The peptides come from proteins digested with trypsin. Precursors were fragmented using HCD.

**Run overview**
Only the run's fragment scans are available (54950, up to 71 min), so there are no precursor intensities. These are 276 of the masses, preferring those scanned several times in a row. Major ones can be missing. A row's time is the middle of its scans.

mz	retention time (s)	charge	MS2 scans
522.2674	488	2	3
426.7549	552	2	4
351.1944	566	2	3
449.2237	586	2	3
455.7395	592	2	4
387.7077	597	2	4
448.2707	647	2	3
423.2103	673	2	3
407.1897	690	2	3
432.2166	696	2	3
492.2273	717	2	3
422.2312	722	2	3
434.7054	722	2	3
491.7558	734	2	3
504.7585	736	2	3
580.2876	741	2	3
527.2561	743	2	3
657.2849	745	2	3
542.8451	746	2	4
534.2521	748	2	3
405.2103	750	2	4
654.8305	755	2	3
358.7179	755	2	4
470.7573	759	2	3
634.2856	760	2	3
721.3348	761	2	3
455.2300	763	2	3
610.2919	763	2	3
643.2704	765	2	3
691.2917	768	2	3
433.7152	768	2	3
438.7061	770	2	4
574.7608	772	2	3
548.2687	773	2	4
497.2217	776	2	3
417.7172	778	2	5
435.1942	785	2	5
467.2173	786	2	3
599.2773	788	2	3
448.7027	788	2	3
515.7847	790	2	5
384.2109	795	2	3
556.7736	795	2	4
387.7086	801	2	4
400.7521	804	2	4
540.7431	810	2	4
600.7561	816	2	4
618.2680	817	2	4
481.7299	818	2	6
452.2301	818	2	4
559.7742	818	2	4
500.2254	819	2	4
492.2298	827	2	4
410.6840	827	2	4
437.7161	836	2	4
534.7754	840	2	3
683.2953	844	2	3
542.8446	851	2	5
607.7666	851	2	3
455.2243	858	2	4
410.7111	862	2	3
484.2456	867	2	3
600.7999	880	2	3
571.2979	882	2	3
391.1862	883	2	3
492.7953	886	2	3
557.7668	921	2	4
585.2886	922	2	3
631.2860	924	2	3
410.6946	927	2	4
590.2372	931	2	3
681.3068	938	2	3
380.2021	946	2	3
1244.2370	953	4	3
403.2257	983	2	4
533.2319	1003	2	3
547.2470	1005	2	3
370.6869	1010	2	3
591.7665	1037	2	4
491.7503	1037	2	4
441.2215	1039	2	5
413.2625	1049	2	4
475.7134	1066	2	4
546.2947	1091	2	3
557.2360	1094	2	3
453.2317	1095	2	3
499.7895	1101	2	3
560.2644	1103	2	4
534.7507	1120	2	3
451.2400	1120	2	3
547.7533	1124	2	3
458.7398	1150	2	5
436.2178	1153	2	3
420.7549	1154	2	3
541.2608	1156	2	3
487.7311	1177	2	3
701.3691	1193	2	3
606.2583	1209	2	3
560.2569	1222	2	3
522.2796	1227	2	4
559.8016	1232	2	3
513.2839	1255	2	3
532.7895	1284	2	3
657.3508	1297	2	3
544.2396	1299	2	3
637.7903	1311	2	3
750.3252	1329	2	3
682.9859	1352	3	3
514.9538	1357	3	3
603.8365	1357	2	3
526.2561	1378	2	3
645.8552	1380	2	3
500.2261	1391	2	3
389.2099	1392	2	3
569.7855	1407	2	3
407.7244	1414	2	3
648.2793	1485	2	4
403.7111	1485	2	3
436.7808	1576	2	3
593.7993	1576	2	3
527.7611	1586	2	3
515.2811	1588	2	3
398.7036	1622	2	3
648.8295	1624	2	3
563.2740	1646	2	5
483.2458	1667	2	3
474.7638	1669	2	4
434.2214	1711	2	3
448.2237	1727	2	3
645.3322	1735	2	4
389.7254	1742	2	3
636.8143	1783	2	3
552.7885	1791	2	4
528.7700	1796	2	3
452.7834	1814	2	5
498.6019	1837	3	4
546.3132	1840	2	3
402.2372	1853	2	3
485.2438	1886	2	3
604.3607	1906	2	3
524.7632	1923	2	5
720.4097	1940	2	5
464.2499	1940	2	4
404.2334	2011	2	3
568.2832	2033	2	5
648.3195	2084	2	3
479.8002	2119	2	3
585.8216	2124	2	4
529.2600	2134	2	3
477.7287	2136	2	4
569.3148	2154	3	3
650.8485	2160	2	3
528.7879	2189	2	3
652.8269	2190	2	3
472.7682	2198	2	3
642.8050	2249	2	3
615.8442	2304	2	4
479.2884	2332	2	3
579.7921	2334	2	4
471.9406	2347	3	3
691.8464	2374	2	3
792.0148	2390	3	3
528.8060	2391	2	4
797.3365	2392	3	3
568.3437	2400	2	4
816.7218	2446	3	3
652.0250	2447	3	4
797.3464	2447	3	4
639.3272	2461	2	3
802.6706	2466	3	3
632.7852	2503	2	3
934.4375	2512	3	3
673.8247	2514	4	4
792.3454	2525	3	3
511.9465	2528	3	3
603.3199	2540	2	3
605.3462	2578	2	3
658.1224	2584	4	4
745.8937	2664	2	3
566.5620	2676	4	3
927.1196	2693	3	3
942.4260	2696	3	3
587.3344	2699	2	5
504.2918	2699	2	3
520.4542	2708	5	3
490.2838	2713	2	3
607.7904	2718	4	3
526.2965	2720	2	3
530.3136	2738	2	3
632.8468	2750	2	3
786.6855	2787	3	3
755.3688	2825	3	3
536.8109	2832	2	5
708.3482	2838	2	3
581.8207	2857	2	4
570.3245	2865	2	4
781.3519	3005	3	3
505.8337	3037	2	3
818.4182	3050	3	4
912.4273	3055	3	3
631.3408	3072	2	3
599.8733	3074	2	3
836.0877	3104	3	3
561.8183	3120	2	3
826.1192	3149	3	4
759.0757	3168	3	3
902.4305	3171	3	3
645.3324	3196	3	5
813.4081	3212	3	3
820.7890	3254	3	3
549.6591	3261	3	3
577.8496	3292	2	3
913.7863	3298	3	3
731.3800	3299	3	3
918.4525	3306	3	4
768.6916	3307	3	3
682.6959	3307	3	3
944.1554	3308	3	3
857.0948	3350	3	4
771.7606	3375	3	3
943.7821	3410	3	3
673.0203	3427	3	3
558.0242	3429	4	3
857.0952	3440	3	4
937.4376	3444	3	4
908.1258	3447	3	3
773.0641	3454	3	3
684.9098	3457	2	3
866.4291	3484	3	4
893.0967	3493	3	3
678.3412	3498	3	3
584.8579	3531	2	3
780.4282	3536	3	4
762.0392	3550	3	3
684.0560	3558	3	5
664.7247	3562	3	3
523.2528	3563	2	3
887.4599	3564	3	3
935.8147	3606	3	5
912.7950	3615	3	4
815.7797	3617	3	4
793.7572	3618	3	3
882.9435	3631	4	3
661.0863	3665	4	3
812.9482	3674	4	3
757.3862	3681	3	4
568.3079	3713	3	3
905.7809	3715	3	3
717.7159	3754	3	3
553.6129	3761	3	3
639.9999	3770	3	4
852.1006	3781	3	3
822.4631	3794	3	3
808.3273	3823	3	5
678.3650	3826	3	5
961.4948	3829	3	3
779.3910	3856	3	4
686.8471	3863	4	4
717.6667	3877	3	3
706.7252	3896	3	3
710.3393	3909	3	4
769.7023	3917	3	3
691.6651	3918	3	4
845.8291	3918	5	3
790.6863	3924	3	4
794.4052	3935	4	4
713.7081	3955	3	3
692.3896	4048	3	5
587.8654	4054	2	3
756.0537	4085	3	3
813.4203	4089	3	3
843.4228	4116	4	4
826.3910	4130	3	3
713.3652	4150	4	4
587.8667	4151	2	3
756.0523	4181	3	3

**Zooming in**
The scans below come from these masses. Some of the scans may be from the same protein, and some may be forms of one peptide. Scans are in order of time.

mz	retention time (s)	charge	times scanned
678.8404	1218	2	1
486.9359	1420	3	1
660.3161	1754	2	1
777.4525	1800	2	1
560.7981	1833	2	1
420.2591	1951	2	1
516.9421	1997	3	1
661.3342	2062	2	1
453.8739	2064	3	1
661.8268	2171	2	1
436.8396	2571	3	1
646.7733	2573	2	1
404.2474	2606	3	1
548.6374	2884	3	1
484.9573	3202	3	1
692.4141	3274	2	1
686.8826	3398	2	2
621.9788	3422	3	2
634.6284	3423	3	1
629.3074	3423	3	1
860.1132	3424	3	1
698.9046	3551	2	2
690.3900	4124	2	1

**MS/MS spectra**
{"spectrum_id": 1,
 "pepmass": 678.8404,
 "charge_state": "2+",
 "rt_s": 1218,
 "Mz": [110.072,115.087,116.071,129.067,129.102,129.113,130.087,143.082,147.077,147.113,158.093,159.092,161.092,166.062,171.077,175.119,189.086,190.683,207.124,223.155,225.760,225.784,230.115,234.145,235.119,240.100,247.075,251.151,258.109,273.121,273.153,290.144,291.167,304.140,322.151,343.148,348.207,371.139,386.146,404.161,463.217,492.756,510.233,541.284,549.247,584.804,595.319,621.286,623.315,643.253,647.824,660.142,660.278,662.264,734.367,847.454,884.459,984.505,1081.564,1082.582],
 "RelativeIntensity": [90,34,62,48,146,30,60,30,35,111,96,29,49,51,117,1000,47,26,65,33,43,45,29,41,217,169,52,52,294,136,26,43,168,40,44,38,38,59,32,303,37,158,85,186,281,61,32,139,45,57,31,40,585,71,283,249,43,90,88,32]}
Fragment matches:
147.113 y(1) +K
234.145 y(2) +S
291.167 y(3) +G
463.217 y(5) +GD
621.286 y(7) +AS
734.367 y(8) +L
847.454 y(9) +L
984.505 y(10) +H
492.756 y(10)++
1081.564 y(11) +P
541.284 y(11)++
584.804 y(12)++ +S
189.086 b(2) +ST
510.233 b(5) +SPH
623.315 b(6) +L
129.102 y(1)-H2O
130.087 y(1)-NH3
273.153 y(3)-H2O
171.077 b(2)-H2O
258.109 b(3)-H2O
161.092 a(2)
595.319 a(6)
304.140 internal SPH-H2O
322.151 internal SPH
110.072 Imm-H
Proposed peptide: STSPHLLASGDGSK
Estimated confidence: high, 99%
Other contenders: none in contention

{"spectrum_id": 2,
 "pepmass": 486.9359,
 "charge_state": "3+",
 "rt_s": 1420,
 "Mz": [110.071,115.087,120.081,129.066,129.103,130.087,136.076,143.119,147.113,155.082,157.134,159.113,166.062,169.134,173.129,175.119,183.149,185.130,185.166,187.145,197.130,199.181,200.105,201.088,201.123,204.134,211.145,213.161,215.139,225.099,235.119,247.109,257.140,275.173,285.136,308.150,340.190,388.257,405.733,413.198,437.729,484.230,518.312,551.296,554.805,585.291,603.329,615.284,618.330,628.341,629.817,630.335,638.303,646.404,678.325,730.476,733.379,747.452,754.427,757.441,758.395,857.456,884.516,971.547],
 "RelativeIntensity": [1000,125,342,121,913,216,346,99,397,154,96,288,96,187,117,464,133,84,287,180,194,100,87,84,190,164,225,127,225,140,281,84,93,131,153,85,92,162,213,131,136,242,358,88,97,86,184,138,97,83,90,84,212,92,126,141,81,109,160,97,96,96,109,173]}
Fragment matches:
175.119 y(1) +R
518.312 y(4) +PFV
646.404 y(5) +K
747.452 y(6) +T
884.516 y(7) +H
971.547 y(8) +S
554.805 y(9)++ +H
603.329 y(10)++ +P
155.082 b(2) +PG
110.071 Imm-H
120.081 Imm-F
Proposed peptide: PGVPHSHTKPFVR
Estimated confidence: high, 99%
Other contenders: none in contention

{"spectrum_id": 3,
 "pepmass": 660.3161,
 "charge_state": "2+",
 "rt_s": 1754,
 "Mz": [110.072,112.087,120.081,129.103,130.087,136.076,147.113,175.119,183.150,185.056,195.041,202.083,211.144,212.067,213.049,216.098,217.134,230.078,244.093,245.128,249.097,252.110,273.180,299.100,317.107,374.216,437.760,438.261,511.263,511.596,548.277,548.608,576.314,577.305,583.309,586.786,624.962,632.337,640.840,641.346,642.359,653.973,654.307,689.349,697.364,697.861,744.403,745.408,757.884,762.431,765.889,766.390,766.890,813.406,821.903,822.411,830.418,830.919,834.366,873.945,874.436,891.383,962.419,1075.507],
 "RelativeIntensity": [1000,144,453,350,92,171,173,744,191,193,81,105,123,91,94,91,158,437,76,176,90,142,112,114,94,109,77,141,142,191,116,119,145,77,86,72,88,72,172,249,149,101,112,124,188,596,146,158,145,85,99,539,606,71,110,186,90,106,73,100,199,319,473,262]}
Fragment matches:
175.119 y(1) +R
374.216 y(3) +AQ
834.366 y(7)
891.383 y(8) +G
962.419 y(9) +A
1075.507 y(10) +L
586.786 y(11)++ +P
245.128 b(2) +FP
217.134 a(2)
216.098 internal AGS
112.087 Imm-R-NH3
120.081 Imm-F
Proposed peptide: FPLAGSEEDAQR
Estimated confidence: high, 99%
Other contenders: none in contention

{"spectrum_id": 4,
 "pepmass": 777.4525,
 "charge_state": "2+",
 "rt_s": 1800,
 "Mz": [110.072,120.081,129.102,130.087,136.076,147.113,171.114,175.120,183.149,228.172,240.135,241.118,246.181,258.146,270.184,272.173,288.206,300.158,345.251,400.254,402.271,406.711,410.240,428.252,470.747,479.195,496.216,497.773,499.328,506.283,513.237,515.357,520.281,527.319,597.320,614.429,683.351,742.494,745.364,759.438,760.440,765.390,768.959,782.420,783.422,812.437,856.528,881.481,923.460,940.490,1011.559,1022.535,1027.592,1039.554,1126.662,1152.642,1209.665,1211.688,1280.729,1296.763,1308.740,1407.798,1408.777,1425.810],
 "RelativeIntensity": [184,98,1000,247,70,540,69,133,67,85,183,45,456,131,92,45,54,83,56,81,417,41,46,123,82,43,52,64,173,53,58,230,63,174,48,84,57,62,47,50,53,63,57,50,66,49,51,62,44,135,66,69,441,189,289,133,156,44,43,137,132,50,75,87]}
Fragment matches:
147.113 y(1) +K
246.181 y(2) +V
345.251 y(3) +V
402.271 y(4) +G
515.357 y(5) +I
614.429 y(6) +V
742.494 y(7) +Q
856.528 y(8) +N
1027.592 y(10) +GN
1126.662 y(11) +V
1296.763 y(13) +GL
1425.810 y(14) +E
258.146 b(2) +KE
428.252 b(4) +GL
527.319 b(5) +V
812.437 b(8) +GNN
940.490 b(9) +Q
470.747 b(9)++
1039.554 b(10) +V
520.281 b(10)++
1152.642 b(11) +I
1209.665 b(12) +G
1308.740 b(13) +V
1407.798 b(14) +V
129.102 y(1)-H2O
130.087 y(1)-NH3
228.172 y(2)-H2O
1408.777 y(14)-NH3
240.135 b(2)-H2O
241.118 b(2)-NH3
410.240 b(4)-H2O
923.460 b(9)-NH3
1022.535 b(10)-NH3
400.254 a(4)
499.328 a(5)
1011.559 a(10)
1280.729 a(13)
171.114 internal GL
270.184 internal GLV
300.158 internal EGL
Proposed peptide: KEGLVGNNQVIGVVK
Estimated confidence: high, 99%
Other contenders: none in contention

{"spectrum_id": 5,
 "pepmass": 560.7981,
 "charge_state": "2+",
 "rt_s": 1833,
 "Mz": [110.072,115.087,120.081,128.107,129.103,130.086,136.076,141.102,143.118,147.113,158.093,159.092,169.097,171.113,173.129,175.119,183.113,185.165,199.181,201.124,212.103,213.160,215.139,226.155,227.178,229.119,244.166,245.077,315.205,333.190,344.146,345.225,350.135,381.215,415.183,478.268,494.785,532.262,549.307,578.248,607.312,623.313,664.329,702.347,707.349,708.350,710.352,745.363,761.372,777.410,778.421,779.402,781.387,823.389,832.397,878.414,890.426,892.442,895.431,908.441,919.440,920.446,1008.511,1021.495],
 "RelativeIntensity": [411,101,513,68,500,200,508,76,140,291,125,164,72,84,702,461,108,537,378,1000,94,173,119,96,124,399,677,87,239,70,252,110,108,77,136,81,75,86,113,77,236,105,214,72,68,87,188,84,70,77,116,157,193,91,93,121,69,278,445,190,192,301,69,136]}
Fragment matches:
147.113 y(1) +K
381.215 y(3) +SF
607.312 y(5) +PE
708.350 y(6) +T
779.402 y(7) +A
908.441 y(8) +E
213.160 b(2) +VI
129.103 y(1)-H2O
130.086 y(1)-NH3
890.426 y(8)-H2O
185.165 a(2)
120.081 Imm-F
Proposed peptide: VIEATPESFK
Estimated confidence: high, 99%
Other contenders: none in contention

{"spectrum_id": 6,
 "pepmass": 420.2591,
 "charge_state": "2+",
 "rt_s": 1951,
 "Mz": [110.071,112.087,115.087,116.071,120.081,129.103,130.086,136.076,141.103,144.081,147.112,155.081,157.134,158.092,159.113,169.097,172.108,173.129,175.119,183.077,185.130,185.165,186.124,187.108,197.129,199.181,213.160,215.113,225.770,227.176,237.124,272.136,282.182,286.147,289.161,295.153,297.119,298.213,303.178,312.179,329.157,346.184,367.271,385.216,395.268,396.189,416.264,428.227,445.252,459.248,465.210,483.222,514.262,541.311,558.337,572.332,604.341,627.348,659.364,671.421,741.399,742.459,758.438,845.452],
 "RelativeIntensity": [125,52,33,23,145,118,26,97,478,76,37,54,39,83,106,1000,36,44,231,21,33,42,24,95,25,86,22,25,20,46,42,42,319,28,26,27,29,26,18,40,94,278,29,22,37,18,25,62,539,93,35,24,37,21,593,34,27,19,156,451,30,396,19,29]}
Fragment matches:
175.119 y(1) +R
289.161 y(3) +GG
346.184 y(4) +G
445.252 y(5) +V
558.337 y(6) +I
671.421 y(7) +I
742.459 y(8) +A
169.097 b(2) +PA
282.182 b(3) +I
395.268 b(4) +I
158.092 y(1)-NH3
215.113 y(2)-NH3
272.136 y(3)-NH3
329.157 y(4)-NH3
428.227 y(5)-NH3
541.311 y(6)-NH3
141.103 a(2)
367.271 a(4)
157.134 internal AI-CO
185.130 internal AI
185.165 internal IV-CO
199.181 internal II-CO
213.160 internal IV
227.176 internal II
298.213 internal AII
112.087 Imm-R-NH3
Proposed peptide: PAIIVGGGR
Estimated confidence: high, 99%
Other contenders: none in contention

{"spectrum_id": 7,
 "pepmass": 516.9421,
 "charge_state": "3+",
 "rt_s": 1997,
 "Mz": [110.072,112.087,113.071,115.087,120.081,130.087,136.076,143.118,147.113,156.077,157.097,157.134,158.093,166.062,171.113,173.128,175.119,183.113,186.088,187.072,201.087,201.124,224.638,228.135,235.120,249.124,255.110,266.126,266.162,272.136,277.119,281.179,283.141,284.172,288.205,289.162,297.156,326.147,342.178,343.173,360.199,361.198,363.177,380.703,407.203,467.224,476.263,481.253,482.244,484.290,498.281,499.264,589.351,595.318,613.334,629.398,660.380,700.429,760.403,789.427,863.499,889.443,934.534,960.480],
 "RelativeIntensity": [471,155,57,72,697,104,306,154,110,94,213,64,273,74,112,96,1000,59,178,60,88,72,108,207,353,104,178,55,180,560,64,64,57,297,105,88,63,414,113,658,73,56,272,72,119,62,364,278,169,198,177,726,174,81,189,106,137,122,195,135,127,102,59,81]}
Fragment matches:
147.113 y(1) +K
284.172 y(2) +H
484.290 y(4) +SI
613.334 y(5) +E
760.403 y(6) +F
380.703 y(6)++
889.443 y(7) +E
960.480 y(8) +A
235.120 b(2) +PH
363.177 b(3) +Q
476.263 b(4) +L
589.351 b(5) +L
660.380 b(6) +A
789.427 b(7) +E
130.087 y(1)-NH3
266.162 y(2)-H2O
595.318 y(5)-H2O
467.224 internal ESIH
110.072 Imm-H
120.081 Imm-F
Proposed peptide: PHQLLAEFESIHK
Estimated confidence: high, 99%
Other contenders: none in contention

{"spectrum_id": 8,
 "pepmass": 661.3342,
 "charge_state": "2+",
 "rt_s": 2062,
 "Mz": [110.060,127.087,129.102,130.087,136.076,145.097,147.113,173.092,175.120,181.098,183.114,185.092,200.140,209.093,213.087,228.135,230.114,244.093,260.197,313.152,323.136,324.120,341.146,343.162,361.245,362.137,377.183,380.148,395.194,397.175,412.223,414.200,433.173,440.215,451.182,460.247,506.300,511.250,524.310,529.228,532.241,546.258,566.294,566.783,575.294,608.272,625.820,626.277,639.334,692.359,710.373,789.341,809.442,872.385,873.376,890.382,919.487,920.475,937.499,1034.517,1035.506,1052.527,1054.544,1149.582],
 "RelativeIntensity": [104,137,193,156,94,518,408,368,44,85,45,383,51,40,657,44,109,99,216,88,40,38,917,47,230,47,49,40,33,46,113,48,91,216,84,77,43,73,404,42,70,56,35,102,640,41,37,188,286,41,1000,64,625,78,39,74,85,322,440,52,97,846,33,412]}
Fragment matches:
147.113 y(1) +K
260.197 y(2) +L
361.245 y(3) +T
524.310 y(4) +Y
639.334 y(5) +D
710.373 y(6) +A
809.442 y(7) +V
937.499 y(8) +Q
1052.527 y(9) +D
1149.582 y(10) +P
575.294 y(10)++
625.820 y(11)++ +T
173.092 b(2) +AT
129.102 y(1)-H2O
130.087 y(1)-NH3
506.300 y(4)-H2O
692.359 y(6)-H2O
919.487 y(8)-H2O
920.475 y(8)-NH3
460.247 y(8)-H2O++
1034.517 y(9)-H2O
1035.506 y(9)-NH3
566.294 y(10)-H2O++
566.783 y(10)-NH3++
145.097 a(2)
185.092 internal PD-CO
200.140 internal QV-CO
213.087 internal PD
228.135 internal QV
244.093 internal DQ
341.146 internal PDQ
343.162 internal DQV
362.137 internal DYT-H2O
380.148 internal DYT
414.200 internal DQVA
440.215 internal PDQV
451.182 internal ADYT
511.250 internal PDQVA
626.277 internal PDQVAD
136.076 Imm-Y
Proposed peptide: ATPDQVADYTLK
Estimated confidence: high, 99%
Other contenders: none in contention

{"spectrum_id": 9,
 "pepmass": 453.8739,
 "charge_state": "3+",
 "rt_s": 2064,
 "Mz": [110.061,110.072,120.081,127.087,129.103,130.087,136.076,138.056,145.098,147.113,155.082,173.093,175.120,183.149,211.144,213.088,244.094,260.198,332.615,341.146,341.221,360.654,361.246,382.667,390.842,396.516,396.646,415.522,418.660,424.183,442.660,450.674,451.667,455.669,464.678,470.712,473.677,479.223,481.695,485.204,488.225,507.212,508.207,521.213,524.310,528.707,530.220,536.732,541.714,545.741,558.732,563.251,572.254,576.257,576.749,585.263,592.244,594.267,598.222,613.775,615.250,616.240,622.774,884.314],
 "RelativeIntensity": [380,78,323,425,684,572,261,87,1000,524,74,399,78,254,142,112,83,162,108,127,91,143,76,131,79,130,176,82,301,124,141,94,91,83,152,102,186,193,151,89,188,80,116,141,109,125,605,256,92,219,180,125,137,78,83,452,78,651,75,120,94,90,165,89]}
Against scan 8, the neutral mass is about 37.95 Da heavier. Recurring here: that scan's b(2), y(1), y(2), y(3) and y(4). Shifted by that mass, divided by the ion's charge: that scan's y(10)++ to 594.267.
Fragment matches:
147.113 y(1) +K
260.198 y(2) +L
361.246 y(3) +T
524.310 y(4) +Y
488.225 y(8)++
545.741 y(9)++ +D
594.267 y(10)++ +P
396.516 y(10)+++
173.093 b(2) +AT
129.103 y(1)-H2O
130.087 y(1)-NH3
479.223 y(8)-H2O++
536.732 y(9)-H2O++
585.263 y(10)-H2O++
155.082 b(2)-H2O
145.098 a(2)
213.088 internal PD
244.094 internal DQ
341.146 internal PDQ
136.076 Imm-Y
Proposed peptide: ATPDQVADYTLK, carrying a calcium ion in place of two protons (+37.947 Da) at an undetermined site
Estimated confidence: fairly high, 90%
Other contenders: none in contention

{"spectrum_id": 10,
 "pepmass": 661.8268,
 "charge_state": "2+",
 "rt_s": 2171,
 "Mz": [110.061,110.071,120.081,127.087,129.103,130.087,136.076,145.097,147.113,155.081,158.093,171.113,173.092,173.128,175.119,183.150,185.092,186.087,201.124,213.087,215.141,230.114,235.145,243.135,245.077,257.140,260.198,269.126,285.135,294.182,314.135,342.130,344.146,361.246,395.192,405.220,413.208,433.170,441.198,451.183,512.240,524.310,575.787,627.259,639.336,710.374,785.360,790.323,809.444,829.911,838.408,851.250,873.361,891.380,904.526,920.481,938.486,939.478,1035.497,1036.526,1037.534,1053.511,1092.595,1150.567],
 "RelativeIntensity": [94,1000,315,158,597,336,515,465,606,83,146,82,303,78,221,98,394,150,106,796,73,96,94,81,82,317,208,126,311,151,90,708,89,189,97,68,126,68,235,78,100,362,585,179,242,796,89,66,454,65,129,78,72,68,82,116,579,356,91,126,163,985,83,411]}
Compared with scan 8, this peptide measures about 0.99 Da heavier. Shared peaks include scan 8's b(2), y(1), y(2), y(3), y(4), y(5), y(6) and y(7). Moved by the same mass, divided by the ion's charge: that scan's y(8) to 938.486, y(9) to 1053.511, y(10) to 1150.567, y(10)++ to 575.787.
Fragment matches:
147.113 y(1) +K
260.198 y(2) +L
361.246 y(3) +T
524.310 y(4) +Y
639.336 y(5) +D
710.374 y(6) +A
809.444 y(7) +V
938.486 y(8) +Q(deam)
1053.511 y(9) +D
1150.567 y(10) +P
575.787 y(10)++
173.092 b(2) +AT
129.103 y(1)-H2O
130.087 y(1)-NH3
920.481 y(8)-H2O
1035.497 y(9)-H2O
155.081 b(2)-H2O
145.097 a(2)
171.113 internal VA
185.092 internal PD-CO
213.087 internal PD
215.141 internal TL
245.077 internal DQ(deam)
314.135 internal TPD
342.130 internal PDQ(deam)
344.146 internal DQ(deam)V
441.198 internal PDQ(deam)V
451.183 internal ADYT
512.240 internal PDQ(deam)VA
627.259 internal PDQ(deam)VAD
136.076 Imm-Y
Proposed peptide: ATPDQ(deam)VADYTLK
Estimated confidence: high, 99%
Other contenders: none in contention

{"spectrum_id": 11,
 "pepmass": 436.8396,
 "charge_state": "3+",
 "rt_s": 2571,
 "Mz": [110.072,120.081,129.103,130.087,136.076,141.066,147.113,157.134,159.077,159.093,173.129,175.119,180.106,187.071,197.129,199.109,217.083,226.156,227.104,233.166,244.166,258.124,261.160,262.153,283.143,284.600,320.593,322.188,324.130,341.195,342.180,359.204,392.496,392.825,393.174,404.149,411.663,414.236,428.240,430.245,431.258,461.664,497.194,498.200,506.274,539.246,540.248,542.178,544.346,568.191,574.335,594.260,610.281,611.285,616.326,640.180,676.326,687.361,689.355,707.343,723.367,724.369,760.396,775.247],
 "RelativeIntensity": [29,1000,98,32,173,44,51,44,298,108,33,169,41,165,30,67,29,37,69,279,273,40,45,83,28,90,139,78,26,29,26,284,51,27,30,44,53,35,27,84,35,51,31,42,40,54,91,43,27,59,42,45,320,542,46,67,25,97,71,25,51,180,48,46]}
Fragment matches:
175.119 y(1) +R
262.153 y(2) +S
359.204 y(3) +P
180.106 y(3)++
506.274 y(4) +F
411.663 y(6)++ +D(ca)Y
640.180 b(5)
341.195 y(3)-H2O
342.180 y(3)-NH3
217.083 a(2)
120.081 Imm-F
136.076 Imm-Y
Proposed peptide: DEEIDYFPSR and a calcium ion in place of two protons (+37.947 Da), position not fixed by the fragments
Estimated confidence: fairly high, 90%
Other contenders: none in contention

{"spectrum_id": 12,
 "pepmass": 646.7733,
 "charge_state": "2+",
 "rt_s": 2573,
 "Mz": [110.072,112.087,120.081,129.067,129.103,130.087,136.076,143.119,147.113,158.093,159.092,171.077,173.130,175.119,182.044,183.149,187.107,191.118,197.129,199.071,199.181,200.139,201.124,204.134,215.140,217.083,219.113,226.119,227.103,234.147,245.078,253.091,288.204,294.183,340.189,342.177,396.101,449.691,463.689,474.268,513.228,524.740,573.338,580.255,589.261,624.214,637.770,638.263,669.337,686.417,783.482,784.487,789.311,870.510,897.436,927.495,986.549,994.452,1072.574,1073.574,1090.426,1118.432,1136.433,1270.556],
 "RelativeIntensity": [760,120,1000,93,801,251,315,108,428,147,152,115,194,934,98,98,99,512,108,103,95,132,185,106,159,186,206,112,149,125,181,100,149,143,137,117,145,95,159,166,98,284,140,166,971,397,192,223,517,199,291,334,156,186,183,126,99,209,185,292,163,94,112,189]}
Fragment matches: none made
Proposed peptide: not identified

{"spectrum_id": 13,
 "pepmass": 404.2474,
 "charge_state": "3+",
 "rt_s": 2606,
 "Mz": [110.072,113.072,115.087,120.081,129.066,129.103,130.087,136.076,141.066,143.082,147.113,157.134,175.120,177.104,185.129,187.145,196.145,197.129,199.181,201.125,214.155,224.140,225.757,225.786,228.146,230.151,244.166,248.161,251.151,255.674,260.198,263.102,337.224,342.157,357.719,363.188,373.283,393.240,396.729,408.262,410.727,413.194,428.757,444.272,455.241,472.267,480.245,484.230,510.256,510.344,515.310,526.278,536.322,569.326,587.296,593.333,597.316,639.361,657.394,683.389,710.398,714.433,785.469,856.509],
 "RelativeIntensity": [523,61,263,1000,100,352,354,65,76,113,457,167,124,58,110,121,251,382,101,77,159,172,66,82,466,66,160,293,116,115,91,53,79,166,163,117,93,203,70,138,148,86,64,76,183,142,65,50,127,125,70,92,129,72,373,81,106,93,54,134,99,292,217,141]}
Fragment matches:
147.113 y(1) +K
260.198 y(2) +L
373.283 y(3) +L
187.145 y(3)++
510.344 y(4) +H
255.674 y(4)++
714.433 y(6) +GF
357.719 y(6)++
785.469 y(7) +A
393.240 y(7)++
856.509 y(8) +A
428.757 y(8)++
129.103 y(1)-H2O
130.087 y(1)-NH3
224.140 b(2)-H2O
337.224 b(3)-H2O
408.262 b(4)-H2O
536.322 b(6)-H2O
683.389 b(7)-H2O
410.727 b(8)-H2O++
214.155 a(2)
115.087 internal AA-CO
129.066 internal AG
143.082 internal AA
157.134 internal IA-CO
185.129 internal IA
251.151 internal HL
342.157 internal GFH
413.194 internal AGFH
455.241 internal GFHL
110.072 Imm-H
120.081 Imm-F
Proposed peptide: QLIAAGFHLLK
Estimated confidence: high, 99%
Other contenders: none in contention

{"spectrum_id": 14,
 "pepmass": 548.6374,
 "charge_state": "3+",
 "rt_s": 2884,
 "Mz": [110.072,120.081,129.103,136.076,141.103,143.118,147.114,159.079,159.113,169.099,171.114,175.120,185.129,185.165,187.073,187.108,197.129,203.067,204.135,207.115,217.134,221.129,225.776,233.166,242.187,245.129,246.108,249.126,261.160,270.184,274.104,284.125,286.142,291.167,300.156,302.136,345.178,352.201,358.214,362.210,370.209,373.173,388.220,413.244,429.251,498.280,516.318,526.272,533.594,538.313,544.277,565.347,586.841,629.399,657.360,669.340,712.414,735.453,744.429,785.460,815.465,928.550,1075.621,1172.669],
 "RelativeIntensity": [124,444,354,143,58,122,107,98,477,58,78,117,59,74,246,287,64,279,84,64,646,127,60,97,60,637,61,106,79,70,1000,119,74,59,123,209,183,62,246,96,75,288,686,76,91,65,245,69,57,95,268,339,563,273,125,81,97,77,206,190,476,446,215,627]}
Fragment matches:
147.114 y(1) +K
204.135 y(2) +G
291.167 y(3) +S
388.220 y(4) +P
516.318 y(5) +K
629.399 y(6) +L
744.429 y(7) +D
815.465 y(8) +A
928.550 y(9) +L
1075.621 y(10) +F
538.313 y(10)++
1172.669 y(11) +P
586.841 y(11)++
187.108 b(2) +VS
302.136 b(3) +D
373.173 b(4) +A
129.103 y(1)-H2O
370.209 y(4)-H2O
169.099 b(2)-H2O
284.125 b(3)-H2O
159.113 a(2)
345.178 a(4)
143.118 internal AV-CO
159.079 internal DA-CO
171.114 internal AV
185.129 internal LA
187.073 internal DA
197.129 internal VP
203.067 internal SD
217.134 internal PF-CO
233.166 internal FL-CO
242.187 internal LK
245.129 internal PF
261.160 internal FL
274.104 internal SDA
286.142 internal DAV
300.156 internal LAD
358.214 internal PFL
413.244 internal LADL
429.251 internal PFLA
544.277 internal PFLAD
657.360 internal PFLADL
120.081 Imm-F
Proposed peptide: VSDAVPFLADLKPSGK
Estimated confidence: high, 99%
Other contenders: none in contention

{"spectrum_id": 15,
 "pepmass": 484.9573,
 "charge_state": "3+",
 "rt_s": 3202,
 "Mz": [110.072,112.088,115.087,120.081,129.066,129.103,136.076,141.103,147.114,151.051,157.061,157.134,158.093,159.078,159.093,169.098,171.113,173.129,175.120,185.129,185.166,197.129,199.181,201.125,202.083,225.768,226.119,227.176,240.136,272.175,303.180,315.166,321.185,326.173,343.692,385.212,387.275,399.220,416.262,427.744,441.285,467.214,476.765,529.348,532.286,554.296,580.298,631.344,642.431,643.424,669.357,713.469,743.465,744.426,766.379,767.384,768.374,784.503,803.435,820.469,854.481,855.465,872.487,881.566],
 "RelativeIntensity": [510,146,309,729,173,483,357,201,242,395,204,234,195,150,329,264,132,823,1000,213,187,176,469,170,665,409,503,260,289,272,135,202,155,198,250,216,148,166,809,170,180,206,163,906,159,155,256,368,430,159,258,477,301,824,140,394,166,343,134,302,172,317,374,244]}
Fragment matches:
175.120 y(1) +R
303.180 y(2) +Q
416.262 y(3) +L
529.348 y(4) +L
642.431 y(5) +L
713.469 y(6) +A
784.503 y(7) +A
881.566 y(8) +P
441.285 y(8)++
202.083 b(2) +SN
315.166 b(3) +I
669.357 b(7)
158.093 y(1)-NH3
554.296 b(6)-H2O
240.136 internal PAA
112.088 Imm-R-NH3
Proposed peptide: SNIVGTPAALLLQR
Estimated confidence: high, 99%
Other contenders: none in contention

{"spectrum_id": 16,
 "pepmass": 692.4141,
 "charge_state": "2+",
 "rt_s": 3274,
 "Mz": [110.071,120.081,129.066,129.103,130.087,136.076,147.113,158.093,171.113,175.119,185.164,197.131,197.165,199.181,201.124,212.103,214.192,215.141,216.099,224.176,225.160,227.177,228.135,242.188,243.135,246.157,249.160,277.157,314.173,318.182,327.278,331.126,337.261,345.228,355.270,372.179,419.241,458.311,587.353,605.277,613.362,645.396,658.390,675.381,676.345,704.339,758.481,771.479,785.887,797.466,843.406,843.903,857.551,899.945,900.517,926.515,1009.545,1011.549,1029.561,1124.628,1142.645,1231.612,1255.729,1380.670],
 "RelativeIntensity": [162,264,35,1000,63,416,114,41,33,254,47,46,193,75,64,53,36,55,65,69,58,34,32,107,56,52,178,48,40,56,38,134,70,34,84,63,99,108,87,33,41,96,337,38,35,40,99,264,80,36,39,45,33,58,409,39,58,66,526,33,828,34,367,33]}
Fragment matches:
175.119 y(1) +R
246.157 y(2) +A
345.228 y(3) +V
458.311 y(4) +I
587.353 y(5) +E
658.390 y(6) +A
771.479 y(7) +I
900.517 y(8) +E
1029.561 y(9) +E
1142.645 y(10) +L
1255.729 y(11) +L
242.188 b(2) +KL
355.270 b(3) +L
613.362 b(5) +EE
926.515 b(8) +IAE
158.093 y(1)-NH3
1011.549 y(9)-H2O
1124.628 y(10)-H2O
224.176 b(2)-H2O
225.160 b(2)-NH3
337.261 b(3)-H2O
214.192 a(2)
327.278 a(3)
171.113 internal VA
199.181 internal LL-CO
215.141 internal LE-CO
227.177 internal LL
243.135 internal LE
314.173 internal EIA
372.179 internal LEE
Proposed peptide: KLLEEIAEIVAR
Estimated confidence: high, 99%
Other contenders: none in contention

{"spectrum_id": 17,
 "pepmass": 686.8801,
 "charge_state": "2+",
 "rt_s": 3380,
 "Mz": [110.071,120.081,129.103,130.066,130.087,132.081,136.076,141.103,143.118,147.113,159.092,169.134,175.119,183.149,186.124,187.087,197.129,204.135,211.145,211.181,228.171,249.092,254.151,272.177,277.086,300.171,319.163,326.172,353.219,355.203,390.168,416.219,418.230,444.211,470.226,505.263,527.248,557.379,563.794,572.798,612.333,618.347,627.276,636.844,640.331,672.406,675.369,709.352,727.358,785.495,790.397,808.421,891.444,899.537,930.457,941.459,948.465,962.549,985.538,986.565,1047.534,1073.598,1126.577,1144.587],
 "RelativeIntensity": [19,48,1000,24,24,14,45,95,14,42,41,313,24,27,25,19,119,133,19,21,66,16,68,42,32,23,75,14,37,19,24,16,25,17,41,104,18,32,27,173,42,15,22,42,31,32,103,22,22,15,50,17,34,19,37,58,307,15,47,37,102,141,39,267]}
Fragment matches:
175.119 y(1) +R
557.379 y(5)
672.406 y(6) +D
785.495 y(7) +L
899.537 y(8) +N
986.565 y(9) +S
1073.598 y(10) +S
300.171 b(2) +LW
272.177 a(2)
159.092 Imm-W
Proposed peptide: LWSSNLDLIVGR
Estimated confidence: fairly high, 85%
Other contenders: none in contention

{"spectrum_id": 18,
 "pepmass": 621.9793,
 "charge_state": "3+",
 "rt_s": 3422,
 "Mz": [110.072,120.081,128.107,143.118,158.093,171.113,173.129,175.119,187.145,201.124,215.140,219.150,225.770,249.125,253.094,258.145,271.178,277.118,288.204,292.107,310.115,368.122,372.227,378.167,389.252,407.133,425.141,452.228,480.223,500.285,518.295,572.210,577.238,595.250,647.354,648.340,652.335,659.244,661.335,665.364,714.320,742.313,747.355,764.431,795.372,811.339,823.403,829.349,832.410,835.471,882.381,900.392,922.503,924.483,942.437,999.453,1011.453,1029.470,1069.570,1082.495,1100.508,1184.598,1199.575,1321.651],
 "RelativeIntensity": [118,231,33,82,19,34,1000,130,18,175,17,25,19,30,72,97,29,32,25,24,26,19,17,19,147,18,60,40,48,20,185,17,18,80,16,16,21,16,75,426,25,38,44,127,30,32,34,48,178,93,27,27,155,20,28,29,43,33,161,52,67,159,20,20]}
Fragment matches:
175.119 y(1) +R
288.204 y(2) +I
389.252 y(3) +T
518.295 y(4) +E
665.364 y(5) +F
764.431 y(6) +V
835.471 y(7) +A
922.503 y(8) +S
1069.570 y(9) +F
1184.598 y(10) +D
1321.651 y(11) +H
661.335 y(11)++
747.355 y(13)++ +GD
832.410 y(15)++ +GL
201.124 b(2) +SL
258.145 b(3) +G
795.372 b(8)
942.437 b(9) +F
1029.470 b(10) +S
1100.508 b(11) +A
1199.575 b(12) +V
158.093 y(1)-NH3
271.178 y(2)-NH3
372.227 y(3)-NH3
500.285 y(4)-H2O
647.354 y(5)-H2O
648.340 y(5)-NH3
652.335 y(11)-H2O++
823.403 y(15)-H2O++
1011.453 b(10)-H2O
1082.495 b(11)-H2O
173.129 a(2)
143.118 internal LG-CO
171.113 internal LG
187.145 internal TI-CO
215.140 internal TI
249.125 internal FE-CO
253.094 internal DH
277.118 internal FE
310.115 internal GDH
368.122 internal DHD
378.167 internal FET
425.141 internal GDHD
110.072 Imm-H
120.081 Imm-F
Proposed peptide: SLGLGDHDFSAVFETIR
Estimated confidence: high, 99%
Other contenders: none in contention

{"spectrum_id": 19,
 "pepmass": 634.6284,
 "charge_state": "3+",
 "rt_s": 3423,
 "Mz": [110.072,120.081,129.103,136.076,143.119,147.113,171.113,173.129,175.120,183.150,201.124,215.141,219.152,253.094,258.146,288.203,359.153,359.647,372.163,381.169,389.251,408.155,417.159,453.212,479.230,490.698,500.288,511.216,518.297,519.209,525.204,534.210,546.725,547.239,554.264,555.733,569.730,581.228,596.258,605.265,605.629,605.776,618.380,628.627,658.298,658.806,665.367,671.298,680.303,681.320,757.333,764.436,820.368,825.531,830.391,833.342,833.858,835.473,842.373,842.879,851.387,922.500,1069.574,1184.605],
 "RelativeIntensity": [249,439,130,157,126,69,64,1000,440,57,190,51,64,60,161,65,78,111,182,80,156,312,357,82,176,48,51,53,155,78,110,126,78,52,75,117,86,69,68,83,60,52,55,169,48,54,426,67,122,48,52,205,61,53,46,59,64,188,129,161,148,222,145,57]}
Relative to scan 18, the neutral mass is about 37.95 Da heavier. Shared peaks include scan 18's y(3), y(4), y(5), y(6), y(7), y(8), y(9) and y(10). Shifted by that mass, divided by the ion's charge: that scan's y(15)++ to 851.387.
Fragment matches:
175.120 y(1) +R
288.203 y(2) +I
389.251 y(3) +T
518.297 y(4) +E
665.367 y(5) +F
764.436 y(6) +V
835.473 y(7) +A
922.500 y(8) +S
1069.574 y(9) +F
1184.605 y(10) +D
851.387 y(15)++
201.124 b(2) +SL
258.146 b(3) +G
581.228 b(6) +LGD(ca)
359.647 b(7)++ +H
417.159 b(8)++ +D
490.698 b(9)++ +F
534.210 b(10)++ +S
569.730 b(11)++ +A
500.288 y(4)-H2O
757.333 y(13)-H2O++
842.373 y(15)-H2O++
842.879 y(15)-NH3++
408.155 b(8)-H2O++
525.204 b(10)-H2O++
173.129 a(2)
628.627 prec-H2O+++
143.119 internal LG-CO
171.113 internal LG
215.141 internal TI
253.094 internal HD
110.072 Imm-H
120.081 Imm-F
Proposed peptide: SLGLGDHDFSAVFETIR, carrying a calcium ion in place of two protons (+37.947 Da) at an undetermined site
Estimated confidence: fairly high, 90%
Other contenders: none in contention

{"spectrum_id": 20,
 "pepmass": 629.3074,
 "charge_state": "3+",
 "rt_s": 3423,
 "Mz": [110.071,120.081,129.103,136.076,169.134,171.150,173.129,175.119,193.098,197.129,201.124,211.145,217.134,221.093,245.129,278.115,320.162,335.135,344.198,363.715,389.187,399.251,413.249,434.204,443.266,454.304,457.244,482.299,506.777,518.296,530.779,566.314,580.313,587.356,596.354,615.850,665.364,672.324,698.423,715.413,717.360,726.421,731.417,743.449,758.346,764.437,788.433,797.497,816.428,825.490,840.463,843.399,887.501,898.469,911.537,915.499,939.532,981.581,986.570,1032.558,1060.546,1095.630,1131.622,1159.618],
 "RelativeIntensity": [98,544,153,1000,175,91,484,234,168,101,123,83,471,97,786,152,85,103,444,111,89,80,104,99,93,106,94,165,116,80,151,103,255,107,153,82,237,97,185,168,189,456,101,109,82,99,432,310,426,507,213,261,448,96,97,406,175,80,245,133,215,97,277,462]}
Fragment matches:
175.119 y(1) +R
518.296 y(4) +ETI
665.364 y(5) +F
764.437 y(6) +V
672.324 y(11)++
758.346 y(13)++ +GD
843.399 y(15)++ +GL
201.124 b(2) +SL
173.129 a(2)
110.071 Imm-H
120.081 Imm-F
Proposed peptide: SLGLGDHDFSAVFETIR with a sodium ion in place of a proton (+21.982 Da) (unlocalised)
Estimated confidence: low, 40%
Other contenders: none in contention

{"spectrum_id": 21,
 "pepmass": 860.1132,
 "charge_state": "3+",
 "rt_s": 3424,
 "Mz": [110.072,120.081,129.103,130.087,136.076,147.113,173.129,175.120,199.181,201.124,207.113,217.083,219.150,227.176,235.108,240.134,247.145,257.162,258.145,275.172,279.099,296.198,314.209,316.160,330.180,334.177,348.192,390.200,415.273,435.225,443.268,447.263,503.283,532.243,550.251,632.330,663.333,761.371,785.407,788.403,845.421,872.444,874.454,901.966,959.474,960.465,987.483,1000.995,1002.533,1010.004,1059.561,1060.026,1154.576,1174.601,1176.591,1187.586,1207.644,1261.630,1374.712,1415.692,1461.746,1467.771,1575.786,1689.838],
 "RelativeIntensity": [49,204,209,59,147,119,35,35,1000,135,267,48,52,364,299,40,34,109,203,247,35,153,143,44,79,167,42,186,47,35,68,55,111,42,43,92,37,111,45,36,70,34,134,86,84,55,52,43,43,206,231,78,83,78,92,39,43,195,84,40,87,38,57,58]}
Fragment matches:
147.113 y(1) +K
275.172 y(2) +Q
390.200 y(3) +D
503.283 y(4) +I
632.330 y(5) +E
761.371 y(6) +E
874.454 y(7) +L
1059.561 y(9) +GK
1174.601 y(10) +D
1261.630 y(11) +S
1374.712 y(12) +L
1461.746 y(13) +S
1575.786 y(14) +N
788.403 y(14)++
1689.838 y(15) +N
845.421 y(15)++
901.966 y(16)++ +L
959.474 y(17)++ +D
1010.004 y(18)++ +T
1176.591 y(21)++ +SFV
227.176 b(2) +LI
314.209 b(3) +S
129.103 y(1)-H2O
130.087 y(1)-NH3
257.162 y(2)-H2O
258.145 y(2)-NH3
1000.995 y(18)-H2O++
296.198 b(3)-H2O
443.268 b(4)-H2O
1187.586 b(11)-NH3
199.181 a(2)
173.129 internal IS-CO
201.124 internal IS
207.113 internal SF-CO
217.083 internal TD
219.150 internal FV-CO
235.108 internal SF
247.145 internal FV
330.180 internal ISF-H2O
334.177 internal SFV
348.192 internal ISF
435.225 internal SFVT
447.263 internal ISFV
120.081 Imm-F
Proposed peptide: LISFVTDLNNSLSDGKLEEIDQK
Estimated confidence: high, 99%
Other contenders: none in contention

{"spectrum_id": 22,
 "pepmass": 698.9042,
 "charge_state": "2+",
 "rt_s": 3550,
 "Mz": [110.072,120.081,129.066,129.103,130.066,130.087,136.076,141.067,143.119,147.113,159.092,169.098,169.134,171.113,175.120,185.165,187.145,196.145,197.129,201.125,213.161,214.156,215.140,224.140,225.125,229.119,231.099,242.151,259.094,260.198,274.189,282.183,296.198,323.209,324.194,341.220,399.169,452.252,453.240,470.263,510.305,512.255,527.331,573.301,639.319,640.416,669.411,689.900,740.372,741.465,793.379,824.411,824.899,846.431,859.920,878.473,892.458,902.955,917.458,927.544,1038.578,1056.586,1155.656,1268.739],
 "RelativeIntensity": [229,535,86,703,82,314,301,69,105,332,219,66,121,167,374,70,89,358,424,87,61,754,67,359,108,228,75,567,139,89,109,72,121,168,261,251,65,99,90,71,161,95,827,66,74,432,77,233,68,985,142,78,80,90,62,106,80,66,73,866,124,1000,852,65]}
Fragment matches:
175.120 y(1) +R
527.331 y(5)
640.416 y(6) +L
741.465 y(7) +T
927.544 y(8) +W
1056.586 y(9) +E
1155.656 y(10) +V
1268.739 y(11) +L
242.151 b(2) +QL
341.220 b(3) +V
470.263 b(4) +E
510.305 y(5)-NH3
224.140 b(2)-H2O
225.125 b(2)-NH3
323.209 b(3)-H2O
324.194 b(3)-NH3
452.252 b(4)-H2O
453.240 b(4)-NH3
639.319 b(5)-NH3
214.156 a(2)
689.900 prec-H2O++
169.098 internal PA
185.165 internal LV-CO
187.145 internal TL-CO
197.129 internal TL-H2O
201.125 internal VE-CO
213.161 internal LV
215.140 internal TL
229.119 internal VE
282.183 internal LPA
159.092 Imm-W
Proposed peptide: QLVEWTLPALAR
Estimated confidence: high, 99%
Other contenders: none in contention

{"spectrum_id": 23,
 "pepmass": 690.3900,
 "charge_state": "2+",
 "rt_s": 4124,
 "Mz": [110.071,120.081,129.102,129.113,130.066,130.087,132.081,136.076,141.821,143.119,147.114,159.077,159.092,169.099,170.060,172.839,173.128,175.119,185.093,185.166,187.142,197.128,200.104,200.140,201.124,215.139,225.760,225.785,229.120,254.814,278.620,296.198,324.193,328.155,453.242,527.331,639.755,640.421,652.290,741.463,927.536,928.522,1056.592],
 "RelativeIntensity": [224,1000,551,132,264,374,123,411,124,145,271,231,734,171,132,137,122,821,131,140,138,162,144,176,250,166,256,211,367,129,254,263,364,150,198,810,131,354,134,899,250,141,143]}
Compared with scan 22, this peptide measures about 17.03 Da lighter. Recurring here: scan 22's y(1), y(5), y(6), y(7), y(8) and y(9). Moved by the same mass: scan 22's b(3) to 324.193, b(4) to 453.242.
Fragment matches:
175.119 y(1) +R
527.331 y(5)
640.421 y(6) +L
741.463 y(7) +T
927.536 y(8) +W
1056.592 y(9) +E
324.193 b(3) +(pyro)-QLV
453.242 b(4) +E
197.128 a(2)
296.198 a(3)
169.099 internal PA
201.124 internal VE-CO
215.139 internal TL
229.120 internal VE
129.113 Imm-R
159.092 Imm-W
Proposed peptide: (pyro)-QLVEWTLPALAR
Estimated confidence: high, 99%
Other contenders: none in contention

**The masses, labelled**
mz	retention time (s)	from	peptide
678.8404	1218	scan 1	STSPHLLASGDGSK
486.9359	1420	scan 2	PGVPHSHTKPFVR
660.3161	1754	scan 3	FPLAGSEEDAQR
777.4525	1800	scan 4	KEGLVGNNQVIGVVK
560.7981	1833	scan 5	VIEATPESFK
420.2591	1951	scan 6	PAIIVGGGR
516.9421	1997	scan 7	PHQLLAEFESIHK
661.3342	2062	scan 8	ATPDQVADYTLK
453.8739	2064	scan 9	ATPDQVADYTLK + a calcium ion in place of two protons (+37.947 Da) (site open)
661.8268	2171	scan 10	ATPDQ(deam)VADYTLK
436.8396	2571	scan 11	DEEIDYFPSR and a calcium ion in place of two protons (+37.947 Da), position not fixed by the fragments
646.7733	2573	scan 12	unknown
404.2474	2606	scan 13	QLIAAGFHLLK
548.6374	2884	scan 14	VSDAVPFLADLKPSGK
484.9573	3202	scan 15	SNIVGTPAALLLQR
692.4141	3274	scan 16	KLLEEIAEIVAR
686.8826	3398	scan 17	LWSSNLDLIVGR
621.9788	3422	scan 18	SLGLGDHDFSAVFETIR
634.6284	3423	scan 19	SLGLGDHDFSAVFETIR + a calcium ion in place of two protons (+37.947 Da) (site open)
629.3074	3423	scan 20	SLGLGDHDFSAVFETIR and a sodium ion in place of a proton (+21.982 Da), position not fixed by the fragments (only a guess)
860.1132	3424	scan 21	LISFVTDLNNSLSDGKLEEIDQK
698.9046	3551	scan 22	QLVEWTLPALAR
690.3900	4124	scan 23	(pyro)-QLVEWTLPALAR